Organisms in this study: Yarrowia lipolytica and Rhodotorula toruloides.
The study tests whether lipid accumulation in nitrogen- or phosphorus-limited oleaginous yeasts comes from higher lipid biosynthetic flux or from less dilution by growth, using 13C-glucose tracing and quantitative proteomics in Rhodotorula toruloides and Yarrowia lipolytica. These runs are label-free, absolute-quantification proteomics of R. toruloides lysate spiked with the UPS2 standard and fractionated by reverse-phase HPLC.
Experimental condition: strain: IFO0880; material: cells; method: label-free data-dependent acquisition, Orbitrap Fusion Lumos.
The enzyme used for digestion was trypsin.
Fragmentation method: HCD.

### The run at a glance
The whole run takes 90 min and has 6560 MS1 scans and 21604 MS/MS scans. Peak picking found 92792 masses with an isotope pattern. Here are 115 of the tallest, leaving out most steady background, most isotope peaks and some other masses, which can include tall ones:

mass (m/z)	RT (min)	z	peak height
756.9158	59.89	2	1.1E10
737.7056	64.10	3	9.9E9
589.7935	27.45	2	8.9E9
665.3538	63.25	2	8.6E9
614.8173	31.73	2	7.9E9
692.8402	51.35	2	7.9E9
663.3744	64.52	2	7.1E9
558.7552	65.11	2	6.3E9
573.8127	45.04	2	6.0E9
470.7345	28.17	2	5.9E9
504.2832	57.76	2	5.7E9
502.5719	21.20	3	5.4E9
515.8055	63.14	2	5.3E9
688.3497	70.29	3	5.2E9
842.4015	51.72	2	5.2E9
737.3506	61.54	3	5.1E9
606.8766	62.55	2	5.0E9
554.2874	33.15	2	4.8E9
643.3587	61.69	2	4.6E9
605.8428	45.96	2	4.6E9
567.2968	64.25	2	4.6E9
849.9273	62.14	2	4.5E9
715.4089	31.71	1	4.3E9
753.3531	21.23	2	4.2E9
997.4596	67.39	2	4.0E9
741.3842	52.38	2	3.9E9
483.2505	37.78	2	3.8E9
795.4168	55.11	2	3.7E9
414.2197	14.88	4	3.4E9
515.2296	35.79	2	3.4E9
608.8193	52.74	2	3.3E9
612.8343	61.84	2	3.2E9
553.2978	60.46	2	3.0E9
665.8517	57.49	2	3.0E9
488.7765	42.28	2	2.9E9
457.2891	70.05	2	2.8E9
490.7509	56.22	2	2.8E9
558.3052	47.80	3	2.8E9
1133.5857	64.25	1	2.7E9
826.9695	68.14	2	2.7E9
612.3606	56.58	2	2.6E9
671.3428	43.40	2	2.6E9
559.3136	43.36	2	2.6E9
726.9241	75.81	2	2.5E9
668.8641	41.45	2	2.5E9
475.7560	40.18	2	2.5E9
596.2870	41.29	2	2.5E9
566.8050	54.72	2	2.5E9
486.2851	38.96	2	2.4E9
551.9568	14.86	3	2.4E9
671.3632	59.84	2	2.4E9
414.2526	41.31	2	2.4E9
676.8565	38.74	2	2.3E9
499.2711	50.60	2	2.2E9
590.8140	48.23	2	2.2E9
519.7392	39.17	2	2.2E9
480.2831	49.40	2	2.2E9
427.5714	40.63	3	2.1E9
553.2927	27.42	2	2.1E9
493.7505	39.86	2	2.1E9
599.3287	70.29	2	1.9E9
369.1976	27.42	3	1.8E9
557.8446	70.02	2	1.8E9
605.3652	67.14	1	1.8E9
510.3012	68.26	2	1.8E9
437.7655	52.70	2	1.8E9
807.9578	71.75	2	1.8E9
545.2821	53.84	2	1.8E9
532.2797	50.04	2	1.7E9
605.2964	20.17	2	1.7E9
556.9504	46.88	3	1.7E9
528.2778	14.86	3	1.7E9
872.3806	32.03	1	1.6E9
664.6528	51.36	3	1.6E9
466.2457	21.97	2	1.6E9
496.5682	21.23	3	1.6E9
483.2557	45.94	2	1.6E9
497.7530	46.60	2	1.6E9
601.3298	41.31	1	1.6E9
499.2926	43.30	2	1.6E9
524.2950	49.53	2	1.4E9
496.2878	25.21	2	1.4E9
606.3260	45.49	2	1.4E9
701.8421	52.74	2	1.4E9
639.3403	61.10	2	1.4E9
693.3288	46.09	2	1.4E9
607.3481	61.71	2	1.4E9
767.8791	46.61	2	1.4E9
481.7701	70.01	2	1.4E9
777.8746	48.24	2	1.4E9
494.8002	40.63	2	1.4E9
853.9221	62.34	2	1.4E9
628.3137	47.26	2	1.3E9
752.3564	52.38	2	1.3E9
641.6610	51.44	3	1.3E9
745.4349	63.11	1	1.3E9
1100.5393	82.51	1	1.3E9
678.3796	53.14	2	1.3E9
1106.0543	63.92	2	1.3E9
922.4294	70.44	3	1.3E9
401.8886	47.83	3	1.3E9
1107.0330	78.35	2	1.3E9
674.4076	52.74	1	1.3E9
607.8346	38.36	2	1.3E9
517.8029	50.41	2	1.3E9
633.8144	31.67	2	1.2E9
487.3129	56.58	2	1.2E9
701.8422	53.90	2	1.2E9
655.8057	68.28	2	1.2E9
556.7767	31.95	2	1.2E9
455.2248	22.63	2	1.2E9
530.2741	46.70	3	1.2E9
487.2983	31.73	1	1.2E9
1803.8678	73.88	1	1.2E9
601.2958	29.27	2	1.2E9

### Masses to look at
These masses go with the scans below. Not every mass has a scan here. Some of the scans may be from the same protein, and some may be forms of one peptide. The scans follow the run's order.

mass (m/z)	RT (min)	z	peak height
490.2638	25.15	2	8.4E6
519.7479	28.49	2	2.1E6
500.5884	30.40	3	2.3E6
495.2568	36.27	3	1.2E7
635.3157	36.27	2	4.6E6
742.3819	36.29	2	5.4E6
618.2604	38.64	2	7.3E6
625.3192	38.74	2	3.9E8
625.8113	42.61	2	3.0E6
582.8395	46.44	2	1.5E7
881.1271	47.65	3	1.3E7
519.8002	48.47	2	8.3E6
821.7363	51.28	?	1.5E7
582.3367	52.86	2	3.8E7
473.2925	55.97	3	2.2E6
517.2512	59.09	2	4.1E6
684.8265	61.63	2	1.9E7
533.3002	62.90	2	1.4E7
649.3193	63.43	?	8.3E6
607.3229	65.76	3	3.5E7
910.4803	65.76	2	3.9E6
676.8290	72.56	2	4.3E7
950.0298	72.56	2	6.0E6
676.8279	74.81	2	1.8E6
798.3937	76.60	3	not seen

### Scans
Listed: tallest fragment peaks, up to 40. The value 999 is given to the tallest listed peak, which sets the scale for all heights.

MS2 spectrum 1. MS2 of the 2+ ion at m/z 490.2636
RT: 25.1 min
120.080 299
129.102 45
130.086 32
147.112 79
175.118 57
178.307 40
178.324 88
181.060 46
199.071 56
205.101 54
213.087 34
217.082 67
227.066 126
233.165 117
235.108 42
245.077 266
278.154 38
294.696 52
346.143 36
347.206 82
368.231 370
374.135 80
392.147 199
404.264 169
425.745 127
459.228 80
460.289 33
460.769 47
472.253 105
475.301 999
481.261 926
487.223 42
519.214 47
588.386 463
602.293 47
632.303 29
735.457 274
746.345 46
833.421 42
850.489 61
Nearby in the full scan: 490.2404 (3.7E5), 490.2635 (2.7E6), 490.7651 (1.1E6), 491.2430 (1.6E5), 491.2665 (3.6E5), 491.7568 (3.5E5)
What each peak is:
147.112	y1 +K
404.264	y3 +TR
475.301	y4 +A
588.386	y5 +I
294.696	y5²⁺
735.457	y6 +F
368.231	y6²⁺
850.489	y7 +D
425.745	y7²⁺
245.077	b2 +ED
392.147	b3 +F
833.421	b7
129.102	y1-H2O
130.086	y1-NH3
227.066	b2-H2O
374.135	b3-H2O
487.223	b4-H2O
217.082	a2
481.261	parent-H2O²⁺
120.080	imm(F)
Assignment: EDFIATRK [very high, 99%]
Source protein: Pol II transcription elongation factor (FGENESH: predicted gene_2.220, A0A0K3C9I1)

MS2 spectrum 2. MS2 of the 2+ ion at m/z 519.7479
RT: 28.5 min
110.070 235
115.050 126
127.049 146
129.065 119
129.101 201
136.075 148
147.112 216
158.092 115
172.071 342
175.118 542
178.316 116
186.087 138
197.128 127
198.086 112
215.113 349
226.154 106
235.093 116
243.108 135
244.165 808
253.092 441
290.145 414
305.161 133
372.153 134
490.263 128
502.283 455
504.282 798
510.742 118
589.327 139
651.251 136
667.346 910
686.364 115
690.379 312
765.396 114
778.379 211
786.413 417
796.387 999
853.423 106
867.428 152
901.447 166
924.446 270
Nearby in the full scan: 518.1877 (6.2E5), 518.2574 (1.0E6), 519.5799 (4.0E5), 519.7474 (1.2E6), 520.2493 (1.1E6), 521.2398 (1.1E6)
What each peak is:
147.112	y1 +K
244.165	y2 +P
504.282	y4 +PY
667.346	y5 +Y
796.387	y6 +Q[+0.9840]
867.428	y7 +A
924.446	y8 +G
115.050	b2 +GG
172.071	b3 +G
243.108	b4 +A
372.153	b5 +Q[+0.9840]
129.101	y1-H2O
226.154	y2-H2O
215.113	a4
510.742	parent-H2O²⁺
129.065	GA internal
186.087	GGA internal
136.075	imm(Y)
Assignment: GGGAQ[+0.9840]YPYPK [very high, 99%]
Source protein: Uncharacterized protein (FGENESH: predicted gene_2.183, A0A0K3C8G4)

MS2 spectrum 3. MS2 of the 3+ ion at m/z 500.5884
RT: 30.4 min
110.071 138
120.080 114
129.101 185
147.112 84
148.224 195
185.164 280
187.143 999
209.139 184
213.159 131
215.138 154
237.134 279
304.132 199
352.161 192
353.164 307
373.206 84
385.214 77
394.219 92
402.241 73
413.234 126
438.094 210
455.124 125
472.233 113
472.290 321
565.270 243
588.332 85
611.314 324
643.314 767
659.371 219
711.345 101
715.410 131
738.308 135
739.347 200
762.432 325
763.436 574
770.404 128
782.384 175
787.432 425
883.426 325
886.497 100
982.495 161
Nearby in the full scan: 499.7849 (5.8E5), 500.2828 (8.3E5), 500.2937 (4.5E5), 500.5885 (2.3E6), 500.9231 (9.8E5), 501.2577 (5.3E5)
What each peak is:
147.112	y1 +K
373.206	y3 +PE
711.345	y6 +SHN
782.384	y7 +A
883.426	y8 +T
982.495	y9 +V
565.270	y10²⁺ +M[+15.9949]
643.314	y12²⁺ +GV
215.138	b2 +TI
129.101	y1-H2O
611.314	y12-CH4SO²⁺
187.143	a2
304.132	GVM[+15.9949] internal
110.071	imm(H)
Assignment: TIGVM[+15.9949]VTASHNPEK [very high, 99%]
Source protein: Phosphoacetylglucosamine mutase (AAT19DRAFT_12965, A0A2T0AD76)

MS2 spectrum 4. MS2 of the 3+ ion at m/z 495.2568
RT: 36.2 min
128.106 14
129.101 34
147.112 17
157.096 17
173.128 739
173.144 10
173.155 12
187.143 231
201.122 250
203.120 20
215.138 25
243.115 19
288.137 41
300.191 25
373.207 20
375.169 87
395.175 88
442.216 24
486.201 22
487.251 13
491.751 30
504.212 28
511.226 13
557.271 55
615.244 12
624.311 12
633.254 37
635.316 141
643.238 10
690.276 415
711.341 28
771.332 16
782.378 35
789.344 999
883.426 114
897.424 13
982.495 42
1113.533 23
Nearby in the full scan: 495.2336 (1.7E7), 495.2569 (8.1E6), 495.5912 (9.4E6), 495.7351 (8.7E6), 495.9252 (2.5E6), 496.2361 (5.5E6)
Relative to scan 3, the neutral mass is about 15.99 Da lighter. Recurring here: scan 3's b2, y1, y3, y6, y7, y8 and y9. Moved by the same mass, divided by the ion's charge: that scan's y10²⁺ to 557.271, y12²⁺ to 635.316.
What each peak is:
147.112	y1 +K
373.207	y3 +PE
487.251	y4 +N
624.311	y5 +H
711.341	y6 +S
782.378	y7 +A
883.426	y8 +T
442.216	y8²⁺
982.495	y9 +V
491.751	y9²⁺
1113.533	y10 +M
557.271	y10²⁺
635.316	y12²⁺ +GV
215.138	b2 +TI
129.101	y1-H2O
187.143	a2
288.137	GVM internal
Assignment: TIGVMVTASHNPEK [very high, 99%]
Source protein: Phosphoacetylglucosamine mutase (AAT19DRAFT_12965, A0A2T0AD76)

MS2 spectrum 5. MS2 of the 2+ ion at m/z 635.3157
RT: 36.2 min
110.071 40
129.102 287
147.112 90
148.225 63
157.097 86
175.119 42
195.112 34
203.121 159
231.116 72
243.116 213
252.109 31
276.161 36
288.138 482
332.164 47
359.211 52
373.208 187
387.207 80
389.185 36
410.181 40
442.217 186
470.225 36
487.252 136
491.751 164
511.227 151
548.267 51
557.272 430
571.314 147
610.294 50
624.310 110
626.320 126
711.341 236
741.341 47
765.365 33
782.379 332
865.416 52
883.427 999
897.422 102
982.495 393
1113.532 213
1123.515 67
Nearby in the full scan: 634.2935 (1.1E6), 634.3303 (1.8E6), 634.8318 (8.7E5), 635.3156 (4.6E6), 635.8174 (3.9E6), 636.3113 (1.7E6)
Compared with scan 4, this peptide measures about 214.13 Da lighter. The two peak together, so the shorter may have broken off the longer in the ion source. Recurring here: that scan's y6, y7, y8, y8²⁺, y9, y9²⁺, y10 and y10²⁺.
What each peak is:
147.112	y1 +K
373.208	y3 +PE
487.252	y4 +N
624.310	y5 +H
711.341	y6 +S
782.379	y7 +A
883.427	y8 +T
442.217	y8²⁺
982.495	y9 +V
491.751	y9²⁺
1113.532	y10 +M
557.272	y10²⁺
157.097	b2 +GV
288.138	b3 +M
387.207	b4 +V
897.422	b9
1123.515	b11 +PE
470.225	y4-NH3
865.416	y8-H2O
548.267	y10-H2O²⁺
765.365	b8-H2O
129.102	a2
359.211	a4
203.121	VM-CO internal
231.116	VM internal
252.109	HN internal
332.164	MVT internal
410.181	ASHN internal
110.071	imm(H)
Assignment: GVMVTASHNPEK [very high, 99%]
Source protein: Phosphoacetylglucosamine mutase (AAT19DRAFT_12965, A0A2T0AD76)

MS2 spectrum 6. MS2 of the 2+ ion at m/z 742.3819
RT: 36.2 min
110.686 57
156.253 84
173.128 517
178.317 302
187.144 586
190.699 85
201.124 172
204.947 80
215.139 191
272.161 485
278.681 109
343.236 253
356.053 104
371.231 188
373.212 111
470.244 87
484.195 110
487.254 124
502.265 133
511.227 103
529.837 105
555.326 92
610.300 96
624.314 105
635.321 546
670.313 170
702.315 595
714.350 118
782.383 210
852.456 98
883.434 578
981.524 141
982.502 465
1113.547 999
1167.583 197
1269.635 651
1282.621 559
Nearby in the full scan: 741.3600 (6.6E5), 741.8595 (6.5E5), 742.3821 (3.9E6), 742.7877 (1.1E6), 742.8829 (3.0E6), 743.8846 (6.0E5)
Same neutral mass as scan 4, at another charge and at about the same time. Recurring here: scan 4's y3, y4, y5, y7, y8, y9, y10 and y12²⁺.
What each peak is:
373.212	y3 +PEK
487.254	y4 +N
624.314	y5 +H
782.383	y7 +AS
883.434	y8 +T
982.502	y9 +V
1113.547	y10 +M
1269.635	y12 +GV
635.321	y12²⁺
215.139	b2 +TI
272.161	b3 +G
371.231	b4 +V
187.144	a2
343.236	a4
173.128	VT-CO internal
201.124	VT internal
Assignment: TIGVMVTASHNPEK [very high, 99%]
Source protein: Phosphoacetylglucosamine mutase (AAT19DRAFT_12965, A0A2T0AD76)

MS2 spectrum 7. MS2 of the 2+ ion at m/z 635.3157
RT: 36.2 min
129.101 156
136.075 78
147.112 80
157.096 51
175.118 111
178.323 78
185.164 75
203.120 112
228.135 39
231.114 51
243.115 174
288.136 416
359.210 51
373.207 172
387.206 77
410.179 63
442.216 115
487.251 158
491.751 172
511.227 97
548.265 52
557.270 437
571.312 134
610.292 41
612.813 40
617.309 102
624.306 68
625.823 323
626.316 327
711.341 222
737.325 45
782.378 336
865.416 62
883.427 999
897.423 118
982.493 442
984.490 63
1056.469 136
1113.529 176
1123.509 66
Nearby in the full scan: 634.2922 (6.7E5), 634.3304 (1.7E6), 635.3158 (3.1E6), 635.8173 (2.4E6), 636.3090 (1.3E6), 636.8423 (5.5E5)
Same precursor as scan 5 and at about the same time. Shared peaks include that scan's y6, y7, y8, y8²⁺, y9, y9²⁺, y10 and y10²⁺.
What each peak is:
147.112	y1 +K
373.207	y3 +PE
487.251	y4 +N
624.306	y5 +H
711.341	y6 +S
782.378	y7 +A
883.427	y8 +T
442.216	y8²⁺
982.493	y9 +V
491.751	y9²⁺
1113.529	y10 +M
557.270	y10²⁺
157.096	b2 +GV
288.136	b3 +M
387.206	b4 +V
897.423	b9
1123.509	b11 +PE
865.416	y8-H2O
548.265	y10-H2O²⁺
129.101	a2
359.210	a4
626.316	parent-H2O²⁺
203.120	VM-CO internal
231.114	VM internal
410.179	ASHN internal
Assignment: GVMVTASHNPEK [very high, 99%]
Source protein: Phosphoacetylglucosamine mutase (AAT19DRAFT_12965, A0A2T0AD76)

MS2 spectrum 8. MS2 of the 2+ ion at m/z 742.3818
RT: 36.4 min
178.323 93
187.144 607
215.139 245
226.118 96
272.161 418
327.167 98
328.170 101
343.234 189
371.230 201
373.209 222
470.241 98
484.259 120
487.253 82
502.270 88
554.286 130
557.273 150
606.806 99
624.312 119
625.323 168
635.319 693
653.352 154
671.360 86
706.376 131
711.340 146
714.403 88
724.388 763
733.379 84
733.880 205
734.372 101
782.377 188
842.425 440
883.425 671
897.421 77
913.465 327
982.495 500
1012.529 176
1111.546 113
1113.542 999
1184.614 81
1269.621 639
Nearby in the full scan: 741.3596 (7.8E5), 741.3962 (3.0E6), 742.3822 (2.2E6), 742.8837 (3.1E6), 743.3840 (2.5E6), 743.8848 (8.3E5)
Same precursor as scan 6 and at about the same time. Recurring here: that scan's y4, y5, y7, y8, y9, y10, y12 and y12²⁺.
What each peak is:
373.209	y3 +PEK
487.253	y4 +N
624.312	y5 +H
711.340	y6 +S
782.377	y7 +A
883.425	y8 +T
982.495	y9 +V
1113.542	y10 +M
557.273	y10²⁺
606.806	y11²⁺ +V
1269.621	y12 +G
635.319	y12²⁺
215.139	b2 +TI
272.161	b3 +G
371.230	b4 +V
502.270	b5 +M
1111.546	b11
484.259	b5-H2O
187.144	a2
343.234	a4
733.379	parent-H2O²⁺
733.880	parent-NH3²⁺
Assignment: TIGVMVTASHNPEK [very high, 99%]
Source protein: Phosphoacetylglucosamine mutase (AAT19DRAFT_12965, A0A2T0AD76)

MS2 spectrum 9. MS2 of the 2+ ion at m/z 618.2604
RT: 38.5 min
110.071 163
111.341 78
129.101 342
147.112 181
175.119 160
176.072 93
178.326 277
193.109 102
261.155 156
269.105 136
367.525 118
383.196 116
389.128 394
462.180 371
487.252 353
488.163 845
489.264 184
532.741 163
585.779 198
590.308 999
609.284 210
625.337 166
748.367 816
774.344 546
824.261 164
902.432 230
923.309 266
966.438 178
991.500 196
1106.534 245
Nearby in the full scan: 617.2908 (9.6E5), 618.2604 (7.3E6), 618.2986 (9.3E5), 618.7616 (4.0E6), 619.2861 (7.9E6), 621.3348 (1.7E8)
What each peak is: nothing assigned
Assignment: no confident match

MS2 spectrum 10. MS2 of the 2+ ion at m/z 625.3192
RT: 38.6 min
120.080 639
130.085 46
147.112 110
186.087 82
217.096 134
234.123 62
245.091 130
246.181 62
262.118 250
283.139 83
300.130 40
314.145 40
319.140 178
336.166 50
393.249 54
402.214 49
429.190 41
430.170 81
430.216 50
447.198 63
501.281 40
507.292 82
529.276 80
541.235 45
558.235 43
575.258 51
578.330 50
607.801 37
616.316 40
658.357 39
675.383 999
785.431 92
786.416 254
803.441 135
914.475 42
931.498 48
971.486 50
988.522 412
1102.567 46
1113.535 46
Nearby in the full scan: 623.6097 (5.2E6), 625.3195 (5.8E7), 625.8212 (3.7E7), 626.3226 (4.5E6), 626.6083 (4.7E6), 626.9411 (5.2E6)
What each peak is:
147.112	y1 +K
246.181	y2 +V
393.249	y3 +F
507.292	y4 +N
578.330	y5 +A
675.383	y6 +P
803.441	y7 +Q
931.498	y8 +Q
988.522	y9 +G
1102.567	y10 +N
262.118	b2 +FN
319.140	b3 +G
447.198	b4 +Q
575.258	b5 +Q
130.085	y1-NH3
658.357	y6-NH3
786.416	y7-NH3
914.475	y8-NH3
971.486	y9-NH3
245.091	b2-NH3
429.190	b4-H2O
430.170	b4-NH3
558.235	b5-NH3
234.123	a2
616.316	parent-H2O²⁺
186.087	GQ internal
283.139	PAN internal
300.130	NGQ internal
314.145	GQQ internal
529.276	PANFV internal
120.080	imm(F)
Assignment: FNGQQPANFVK [very high, 99%]
Source protein: BY PROTMAP: gi|472585843|gb|EMS23385.1| stress responsive alpha beta barrel domain protein [Rhodosporidium toruloides NP11] gi|647395763|emb|CDR37443.1| RHTO0S02e14950g1_1 [Rhodosporidium toruloides] (FGENESH: predicted gene_5.48, A0A0K3CDH5)

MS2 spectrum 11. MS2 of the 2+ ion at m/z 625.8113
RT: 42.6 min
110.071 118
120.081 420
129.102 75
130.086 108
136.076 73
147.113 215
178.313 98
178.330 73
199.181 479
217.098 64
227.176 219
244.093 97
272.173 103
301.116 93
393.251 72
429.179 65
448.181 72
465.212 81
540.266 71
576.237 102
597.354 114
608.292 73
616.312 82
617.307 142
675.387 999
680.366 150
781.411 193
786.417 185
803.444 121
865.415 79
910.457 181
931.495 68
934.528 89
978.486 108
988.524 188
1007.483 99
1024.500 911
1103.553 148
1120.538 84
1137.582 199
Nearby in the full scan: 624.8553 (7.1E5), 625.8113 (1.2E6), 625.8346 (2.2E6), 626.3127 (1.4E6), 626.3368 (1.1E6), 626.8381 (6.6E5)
Against scan 10, this peptide measures about 0.98 Da heavier. Recurring here: scan 10's y1, y3, y6, y7, y8 and y9. Shifted by that mass: that scan's b4 to 448.181, b5 to 576.237, y10 to 1103.553.
What each peak is:
147.113	y1 +K
393.251	y3 +FV
675.387	y6 +PAN
803.444	y7 +Q
931.495	y8 +Q
988.524	y9 +G
1103.553	y10 +N[+0.9840]
448.181	b4
576.237	b5 +Q
129.102	y1-H2O
130.086	y1-NH3
786.417	y7-NH3
617.307	parent-NH3²⁺
301.116	N[+0.9840]GQ internal
120.081	imm(F)
Assignment: FN[+0.9840]GQQPANFVK [very high, 99%]
Source protein: BY PROTMAP: gi|472585843|gb|EMS23385.1| stress responsive alpha beta barrel domain protein [Rhodosporidium toruloides NP11] gi|647395763|emb|CDR37443.1| RHTO0S02e14950g1_1 [Rhodosporidium toruloides] (FGENESH: predicted gene_5.48, A0A0K3CDH5)

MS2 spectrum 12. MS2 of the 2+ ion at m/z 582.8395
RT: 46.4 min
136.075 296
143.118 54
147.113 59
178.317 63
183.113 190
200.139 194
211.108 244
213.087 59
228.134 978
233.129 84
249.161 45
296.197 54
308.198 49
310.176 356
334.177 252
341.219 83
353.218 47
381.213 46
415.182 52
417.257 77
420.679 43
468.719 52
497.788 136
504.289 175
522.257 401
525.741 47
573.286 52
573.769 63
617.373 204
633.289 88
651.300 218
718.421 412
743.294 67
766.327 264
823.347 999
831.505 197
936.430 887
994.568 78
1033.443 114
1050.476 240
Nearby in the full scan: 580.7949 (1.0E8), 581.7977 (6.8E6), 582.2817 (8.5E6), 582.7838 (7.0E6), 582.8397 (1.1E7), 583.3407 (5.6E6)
What each peak is:
147.113	y1 +K
417.257	y4 +GGR
504.289	y5 +S
617.373	y6 +L
718.421	y7 +T
831.505	y8 +L
994.568	y9 +Y
497.788	y9²⁺
334.177	b3 +GLY
143.118	a2
136.075	imm(Y)
Assignment: GLYLTLSGGRK [low, 50%]; GIYLTLSGGRK [low, 50%]
Mass alone cannot separate the I and L versions.
Source protein: RHTO0S11e06282g1_1 (RHTO0S_11e06282g, A0A061B7M6)
Further peaks fit a co-eluting peptide: LNLGDEPDYK [z=2] - b2 228.134, y2 310.176, b3 341.219, y4 522.257, y5 651.300, y6 766.327, y7 823.347, y8 936.430, y9 1050.476

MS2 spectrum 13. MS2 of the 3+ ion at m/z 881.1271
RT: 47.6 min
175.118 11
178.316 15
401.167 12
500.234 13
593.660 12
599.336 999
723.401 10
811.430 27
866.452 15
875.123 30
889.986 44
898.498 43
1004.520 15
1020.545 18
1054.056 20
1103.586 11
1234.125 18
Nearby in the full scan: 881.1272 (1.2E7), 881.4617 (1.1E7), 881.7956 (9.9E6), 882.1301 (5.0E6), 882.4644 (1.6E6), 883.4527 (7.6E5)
What each peak is:
175.118	y1 +R
1020.545	y10
723.401	y14²⁺
898.498	y17²⁺ +PPR
811.430	b15²⁺
1234.125	b24²⁺
889.986	y17-NH3²⁺
1004.520	y19-NH3²⁺
1054.056	y20-NH3²⁺
1103.586	y21-NH3²⁺
401.167	b4-H2O
500.234	b5-H2O
875.123	parent-H2O³⁺
Assignment: [+42.0106]-SSTTVVNDPPRPATRPVYTGGSLAR [low, 60%]; other [low, 40%]
Source protein: a variant or close relative of MFS transporter (Rt10032_c07g3134, A0A511KFG1), if the peptide is right

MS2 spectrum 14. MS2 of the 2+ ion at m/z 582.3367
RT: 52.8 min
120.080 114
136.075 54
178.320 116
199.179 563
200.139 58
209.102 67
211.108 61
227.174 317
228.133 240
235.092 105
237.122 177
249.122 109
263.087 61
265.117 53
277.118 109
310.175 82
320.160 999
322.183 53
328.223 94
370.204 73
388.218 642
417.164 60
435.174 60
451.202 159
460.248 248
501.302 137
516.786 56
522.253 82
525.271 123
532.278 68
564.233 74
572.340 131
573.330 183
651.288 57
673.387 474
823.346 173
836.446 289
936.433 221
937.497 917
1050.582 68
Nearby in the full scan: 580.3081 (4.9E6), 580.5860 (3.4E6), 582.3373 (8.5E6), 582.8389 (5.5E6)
What each peak is:
388.218	y4
501.302	y5 +L
572.340	y6 +A
673.387	y7 +T
836.446	y8 +Y
937.497	y9 +T
1050.582	y10 +L
227.174	b2 +LL
328.223	b3 +T
370.204	y4-H2O
460.248	y9-H2O²⁺
516.786	y10-H2O²⁺
199.179	a2
573.330	parent-H2O²⁺
237.122	TY-CO internal
265.117	TY internal
136.075	imm(Y)
Assignment: LLTYTALPSGK [very high, 99%]
Source protein: FGENESH: predicted gene_2.465 protein (FGENESH: predicted gene_2.465, A0A0K3CA79)

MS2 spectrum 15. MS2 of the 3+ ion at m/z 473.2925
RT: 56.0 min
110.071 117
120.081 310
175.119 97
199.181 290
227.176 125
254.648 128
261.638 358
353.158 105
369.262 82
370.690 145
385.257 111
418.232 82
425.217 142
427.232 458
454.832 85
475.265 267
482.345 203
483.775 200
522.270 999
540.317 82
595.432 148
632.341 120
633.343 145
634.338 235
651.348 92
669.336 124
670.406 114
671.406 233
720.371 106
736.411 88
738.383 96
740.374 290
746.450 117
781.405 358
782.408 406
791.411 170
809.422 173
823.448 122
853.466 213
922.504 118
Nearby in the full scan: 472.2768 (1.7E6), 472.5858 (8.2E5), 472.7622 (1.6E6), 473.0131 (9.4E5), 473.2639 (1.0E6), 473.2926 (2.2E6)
What each peak is: nothing assigned
Assignment: unidentified

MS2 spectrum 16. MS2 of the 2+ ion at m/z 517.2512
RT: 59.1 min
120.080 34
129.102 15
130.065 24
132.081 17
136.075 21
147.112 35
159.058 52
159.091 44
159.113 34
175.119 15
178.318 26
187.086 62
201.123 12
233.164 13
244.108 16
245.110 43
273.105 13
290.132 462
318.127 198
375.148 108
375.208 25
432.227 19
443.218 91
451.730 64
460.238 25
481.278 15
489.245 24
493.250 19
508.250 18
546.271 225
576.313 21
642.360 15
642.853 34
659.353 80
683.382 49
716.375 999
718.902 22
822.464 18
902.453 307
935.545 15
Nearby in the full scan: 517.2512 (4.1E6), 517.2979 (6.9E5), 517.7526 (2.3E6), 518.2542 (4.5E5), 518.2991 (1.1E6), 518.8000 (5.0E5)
What each peak is:
147.112	y1 +K
375.208	y3 +PM
432.227	y4 +G
489.245	y5 +G
546.271	y6 +G
659.353	y7 +L
716.375	y8 +G
902.453	y9 +W
451.730	y9²⁺
318.127	b2 +MW
375.148	b3 +G
129.102	y1-H2O
443.218	y9-NH3²⁺
290.132	a2
508.250	parent-H2O²⁺
244.108	WG internal
159.091	imm(W)
Assignment: MWGLGGGPMK [very high, 99%]
Source protein: Histone-lysine N-methyltransferase, H3 lysine-79 specific (FGENESH: predicted gene_6.47, A0A0K3CBZ1)

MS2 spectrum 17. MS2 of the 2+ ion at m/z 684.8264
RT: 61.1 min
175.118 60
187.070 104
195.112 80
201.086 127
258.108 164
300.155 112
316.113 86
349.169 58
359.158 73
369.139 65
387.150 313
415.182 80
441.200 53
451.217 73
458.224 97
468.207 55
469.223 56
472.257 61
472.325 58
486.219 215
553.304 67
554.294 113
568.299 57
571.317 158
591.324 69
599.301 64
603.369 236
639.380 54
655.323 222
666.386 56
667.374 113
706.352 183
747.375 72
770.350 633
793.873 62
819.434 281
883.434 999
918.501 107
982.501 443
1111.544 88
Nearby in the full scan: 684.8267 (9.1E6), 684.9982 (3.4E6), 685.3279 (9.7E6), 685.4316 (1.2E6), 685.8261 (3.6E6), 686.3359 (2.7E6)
What each peak is:
175.118	y1 +R
469.223	y3 +M[+15.9949]F
655.323	y5 +SV
770.350	y6 +D
883.434	y7 +L
982.501	y8 +V
1111.544	y9 +E
187.070	b2 +AD
258.108	b3 +A
387.150	b4 +E
486.219	b5 +V
599.301	b6 +L
591.324	y5-CH4SO
706.352	y6-CH4SO
819.434	y7-CH4SO
918.501	y8-CH4SO
369.139	b4-H2O
468.207	b5-H2O
359.158	a4
458.224	a5
201.086	AE internal
300.155	AEV internal
316.113	DAE internal
415.182	DAEV internal
Assignment: ADAEVLDSVM[+15.9949]FR [very high, 99%]
Source protein: Phosphoacetylglucosamine mutase (AAT19DRAFT_12965, A0A2T0AD76)

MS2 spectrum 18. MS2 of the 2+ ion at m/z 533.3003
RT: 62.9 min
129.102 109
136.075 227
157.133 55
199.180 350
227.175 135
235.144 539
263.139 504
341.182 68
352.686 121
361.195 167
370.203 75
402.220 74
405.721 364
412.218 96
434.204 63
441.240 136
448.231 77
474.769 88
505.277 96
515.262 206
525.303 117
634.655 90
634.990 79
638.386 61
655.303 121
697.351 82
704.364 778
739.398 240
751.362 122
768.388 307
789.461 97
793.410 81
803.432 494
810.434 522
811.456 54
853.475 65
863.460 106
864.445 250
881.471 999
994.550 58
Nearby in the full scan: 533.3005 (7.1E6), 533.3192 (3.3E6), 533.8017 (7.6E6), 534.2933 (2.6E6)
What each peak is:
881.471	y8
441.240	y8²⁺
370.203	b4
129.102	y1-H2O
863.460	y8-H2O
864.445	y8-NH3
515.262	b5-H2O
157.133	a2
136.075	imm(Y)
Assignment: LANAYTTLAK [low, 50%]; LAANYTTLAK [very low, 5%]; other [low, 45%]
The order of two neighbouring residues is in doubt.
Source protein: Phosphoacetylglucosamine mutase (AAT19DRAFT_12965, A0A2T0AD76), if the peptide is right

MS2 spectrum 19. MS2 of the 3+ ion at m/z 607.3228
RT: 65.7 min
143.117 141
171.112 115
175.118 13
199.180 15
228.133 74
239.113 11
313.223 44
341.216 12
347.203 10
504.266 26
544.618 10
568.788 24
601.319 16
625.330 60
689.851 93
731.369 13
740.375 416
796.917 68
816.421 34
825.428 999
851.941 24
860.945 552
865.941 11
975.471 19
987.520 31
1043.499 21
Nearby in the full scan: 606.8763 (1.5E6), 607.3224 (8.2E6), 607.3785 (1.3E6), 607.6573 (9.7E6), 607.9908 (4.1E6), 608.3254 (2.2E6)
What each peak is:
175.118	y1 +R
347.203	y3 +AT
504.266	y8²⁺
568.788	y9²⁺ +E
625.330	y10²⁺ +L
689.851	y11²⁺ +E
740.375	y12²⁺ +T
796.917	y13²⁺ +L
825.428	y14²⁺ +G
860.945	y15²⁺ +A
171.112	b2 +VA
228.133	b3 +G
341.216	b4 +L
731.369	y12-H2O²⁺
816.421	y14-H2O²⁺
851.941	y15-H2O²⁺
143.117	a2
313.223	a4
601.319	parent-H2O³⁺
Assignment: VAGLTELEREDFIATR [very high, 99%]
Source protein: Pol II transcription elongation factor (FGENESH: predicted gene_2.220, A0A0K3C9I1)

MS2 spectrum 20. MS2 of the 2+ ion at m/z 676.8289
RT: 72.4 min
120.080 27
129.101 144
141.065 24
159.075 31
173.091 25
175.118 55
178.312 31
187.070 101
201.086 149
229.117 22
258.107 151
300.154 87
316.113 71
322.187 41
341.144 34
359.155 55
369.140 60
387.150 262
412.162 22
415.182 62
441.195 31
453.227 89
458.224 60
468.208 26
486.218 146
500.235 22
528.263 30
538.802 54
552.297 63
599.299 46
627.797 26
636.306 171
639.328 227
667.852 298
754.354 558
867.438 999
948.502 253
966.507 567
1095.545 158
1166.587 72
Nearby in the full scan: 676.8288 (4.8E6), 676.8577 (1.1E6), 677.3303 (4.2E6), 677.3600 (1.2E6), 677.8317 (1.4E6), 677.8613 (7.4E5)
Against scan 17, this peptide measures about 16.00 Da lighter. The peaks in common include that scan's b2, b3, b4, b5, b6 and y1. Moved by the same mass: that scan's y3 to 453.227, y5 to 639.328, y6 to 754.354, y7 to 867.438, y8 to 966.507.
What each peak is:
175.118	y1 +R
322.187	y2 +F
453.227	y3 +M
552.297	y4 +V
639.328	y5 +S
754.354	y6 +D
867.438	y7 +L
966.507	y8 +V
1095.545	y9 +E
1166.587	y10 +A
187.070	b2 +AD
258.107	b3 +A
387.150	b4 +E
486.218	b5 +V
599.299	b6 +L
948.502	y8-H2O
369.140	b4-H2O
468.208	b5-H2O
159.075	a2
359.155	a4
458.224	a5
173.091	AE-CO internal
201.086	AE internal
229.117	EV internal
300.154	AEV internal
316.113	DAE internal
415.182	DAEV internal
120.080	imm(F)
Assignment: ADAEVLDSVMFR [very high, 99%]
Source protein: Phosphoacetylglucosamine mutase (AAT19DRAFT_12965, A0A2T0AD76)

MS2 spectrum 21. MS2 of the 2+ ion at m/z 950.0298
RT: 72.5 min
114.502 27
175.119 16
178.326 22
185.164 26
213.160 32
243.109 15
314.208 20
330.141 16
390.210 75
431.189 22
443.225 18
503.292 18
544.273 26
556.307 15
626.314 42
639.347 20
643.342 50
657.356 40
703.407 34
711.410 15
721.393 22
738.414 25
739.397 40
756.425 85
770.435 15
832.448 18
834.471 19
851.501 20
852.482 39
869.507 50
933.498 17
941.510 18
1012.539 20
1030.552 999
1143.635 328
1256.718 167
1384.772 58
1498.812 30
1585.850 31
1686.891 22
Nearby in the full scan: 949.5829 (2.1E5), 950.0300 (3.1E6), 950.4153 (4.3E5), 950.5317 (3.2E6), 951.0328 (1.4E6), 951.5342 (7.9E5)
What each peak is:
175.119	y1 +R
390.210	y3 +SQ
503.292	y4 +I
703.407	y6 +SL
832.448	y7 +E
933.498	y8 +T
1030.552	y9 +P
1143.635	y10 +L
1256.718	y11 +L
1384.772	y12 +Q
1498.812	y13 +N
1585.850	y14 +S
1686.891	y15 +T
213.160	b2 +IV
314.208	b3 +T
643.342	b6 +SNQ
756.425	b7 +L
869.507	b8 +L
1012.539	y9-H2O
626.314	b6-NH3
738.414	b7-H2O
739.397	b7-NH3
851.501	b8-H2O
852.482	b8-NH3
185.164	a2
941.510	parent-NH3²⁺
243.109	NQ internal
330.141	SNQ internal
431.189	TSNQ internal
443.225	SNQL internal
Assignment: IVTSNQLLPTESLISQR [very high, 99%]
Source protein: MFS transporter (Rt10032_c07g3134, A0A511KFG1)

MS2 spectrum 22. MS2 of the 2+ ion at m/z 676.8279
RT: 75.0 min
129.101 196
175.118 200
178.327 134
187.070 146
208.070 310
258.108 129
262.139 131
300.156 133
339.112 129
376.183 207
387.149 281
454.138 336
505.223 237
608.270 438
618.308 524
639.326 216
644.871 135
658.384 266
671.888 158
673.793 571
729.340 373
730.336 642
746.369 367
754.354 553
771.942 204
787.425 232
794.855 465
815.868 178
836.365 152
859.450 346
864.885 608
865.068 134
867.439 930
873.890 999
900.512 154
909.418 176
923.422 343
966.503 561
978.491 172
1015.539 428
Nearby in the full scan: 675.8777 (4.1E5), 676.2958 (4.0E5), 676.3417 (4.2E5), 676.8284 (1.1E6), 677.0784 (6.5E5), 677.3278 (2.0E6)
The same precursor as scan 20, but 3 min later. Shared peaks include scan 20's b2, b3, b4, y1, y5, y6, y7 and y8.
What each peak is:
175.118	y1 +R
639.326	y5
754.354	y6 +D
867.439	y7 +L
966.503	y8 +V
187.070	b2 +AD
258.108	b3 +A
387.149	b4 +E
300.156	AEV internal
Assignment: ADAEVLDSVMFR [very high, 99%]
Source protein: Phosphoacetylglucosamine mutase (AAT19DRAFT_12965, A0A2T0AD76)

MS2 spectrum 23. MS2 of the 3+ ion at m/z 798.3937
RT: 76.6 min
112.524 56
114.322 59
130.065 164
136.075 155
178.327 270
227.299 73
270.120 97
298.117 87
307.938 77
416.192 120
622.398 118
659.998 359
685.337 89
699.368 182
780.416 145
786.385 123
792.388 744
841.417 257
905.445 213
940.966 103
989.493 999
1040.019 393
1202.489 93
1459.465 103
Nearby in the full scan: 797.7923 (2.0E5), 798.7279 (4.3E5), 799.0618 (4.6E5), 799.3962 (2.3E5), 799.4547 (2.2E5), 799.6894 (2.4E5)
What each peak is:
841.417	y14²⁺
905.445	y15²⁺ +Q
940.966	y16²⁺ +A
989.493	y17²⁺ +P
659.998	y17³⁺
1040.019	y18²⁺ +T
416.192	b3 +QWT
298.117	b2-NH3
792.388	parent-H2O³⁺
136.075	imm(Y)
Assignment: QWTPAQWDAAYSDFPNRLVK [high, 90%]
Source protein: Phosphoacetylglucosamine mutase (AAT19DRAFT_12965, A0A2T0AD76)

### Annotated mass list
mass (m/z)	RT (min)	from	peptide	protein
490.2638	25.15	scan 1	EDFIATRK	Pol II transcription elongation factor (A0A0K3C9I1)
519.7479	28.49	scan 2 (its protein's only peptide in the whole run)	GGGAQ[+0.9840]YPYPK	Uncharacterized protein (A0A0K3C8G4) (rests on one peptide)
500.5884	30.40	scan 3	TIGVM[+15.9949]VTASHNPEK	Phosphoacetylglucosamine mutase (A0A2T0AD76)
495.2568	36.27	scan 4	TIGVMVTASHNPEK	Phosphoacetylglucosamine mutase (A0A2T0AD76)
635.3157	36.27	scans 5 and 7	GVMVTASHNPEK	Phosphoacetylglucosamine mutase (A0A2T0AD76)
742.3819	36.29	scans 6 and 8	TIGVMVTASHNPEK	Phosphoacetylglucosamine mutase (A0A2T0AD76)
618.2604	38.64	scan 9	unassigned	-
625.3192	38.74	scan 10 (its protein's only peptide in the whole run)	FNGQQPANFVK	BY PROTMAP: gi|472585843|gb|EMS23385.1| stress responsive alpha beta barrel domain protein [Rhodosporidium toruloides NP11] gi|647395763|emb|CDR37443.1| RHTO0S02e14950g1_1 [Rhodosporidium toruloides] (A0A0K3CDH5) (rests on one peptide)
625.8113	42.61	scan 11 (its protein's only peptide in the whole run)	FN[+0.9840]GQQPANFVK	BY PROTMAP: gi|472585843|gb|EMS23385.1| stress responsive alpha beta barrel domain protein [Rhodosporidium toruloides NP11] gi|647395763|emb|CDR37443.1| RHTO0S02e14950g1_1 [Rhodosporidium toruloides] (A0A0K3CDH5) (rests on one peptide)
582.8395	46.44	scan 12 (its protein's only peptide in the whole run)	GLYLTLSGGRK (I or L uncertain)	RHTO0S11e06282g1_1 (A0A061B7M6) (rests on one peptide)
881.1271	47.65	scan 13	[+42.0106]-SSTTVVNDPPRPATRPVYTGGSLAR (uncertain)	a variant or close relative of MFS transporter (A0A511KFG1), if the peptide is right
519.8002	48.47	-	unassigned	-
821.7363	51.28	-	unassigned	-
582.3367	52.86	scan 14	LLTYTALPSGK	FGENESH: predicted gene_2.465 protein (A0A0K3CA79)
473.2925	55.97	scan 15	unassigned	-
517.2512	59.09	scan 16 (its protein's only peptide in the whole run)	MWGLGGGPMK	Histone-lysine N-methyltransferase, H3 lysine-79 specific (A0A0K3CBZ1) (rests on one peptide)
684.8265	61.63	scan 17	ADAEVLDSVM[+15.9949]FR	Phosphoacetylglucosamine mutase (A0A2T0AD76)
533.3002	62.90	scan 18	LANAYTTLAK (uncertain)	Phosphoacetylglucosamine mutase (A0A2T0AD76), if the peptide is right
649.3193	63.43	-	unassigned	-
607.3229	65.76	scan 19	VAGLTELEREDFIATR	Pol II transcription elongation factor (A0A0K3C9I1)
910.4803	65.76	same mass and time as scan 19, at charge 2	VAGLTELEREDFIATR	Pol II transcription elongation factor (A0A0K3C9I1)
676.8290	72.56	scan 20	ADAEVLDSVMFR	Phosphoacetylglucosamine mutase (A0A2T0AD76)
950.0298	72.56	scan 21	IVTSNQLLPTESLISQR	MFS transporter (A0A511KFG1)
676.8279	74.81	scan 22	ADAEVLDSVMFR	Phosphoacetylglucosamine mutase (A0A2T0AD76)
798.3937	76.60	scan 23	QWTPAQWDAAYSDFPNRLVK	Phosphoacetylglucosamine mutase (A0A2T0AD76)

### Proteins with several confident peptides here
- Scans 1 and 19: 2 peptides of Pol II transcription elongation factor (FGENESH: predicted gene_2.220, A0A0K3C9I1). These scans cover residues 124-140 of its 587 residues.
- Scans 3, 4, 5, 6, 7, 8, 17, 20, 22 and 23: 4 peptides of Phosphoacetylglucosamine mutase (AAT19DRAFT_12965, A0A2T0AD76). These scans cover residues 32-43, 59-72 and 439-458 of its 547 residues. Scan 18 may belong here too.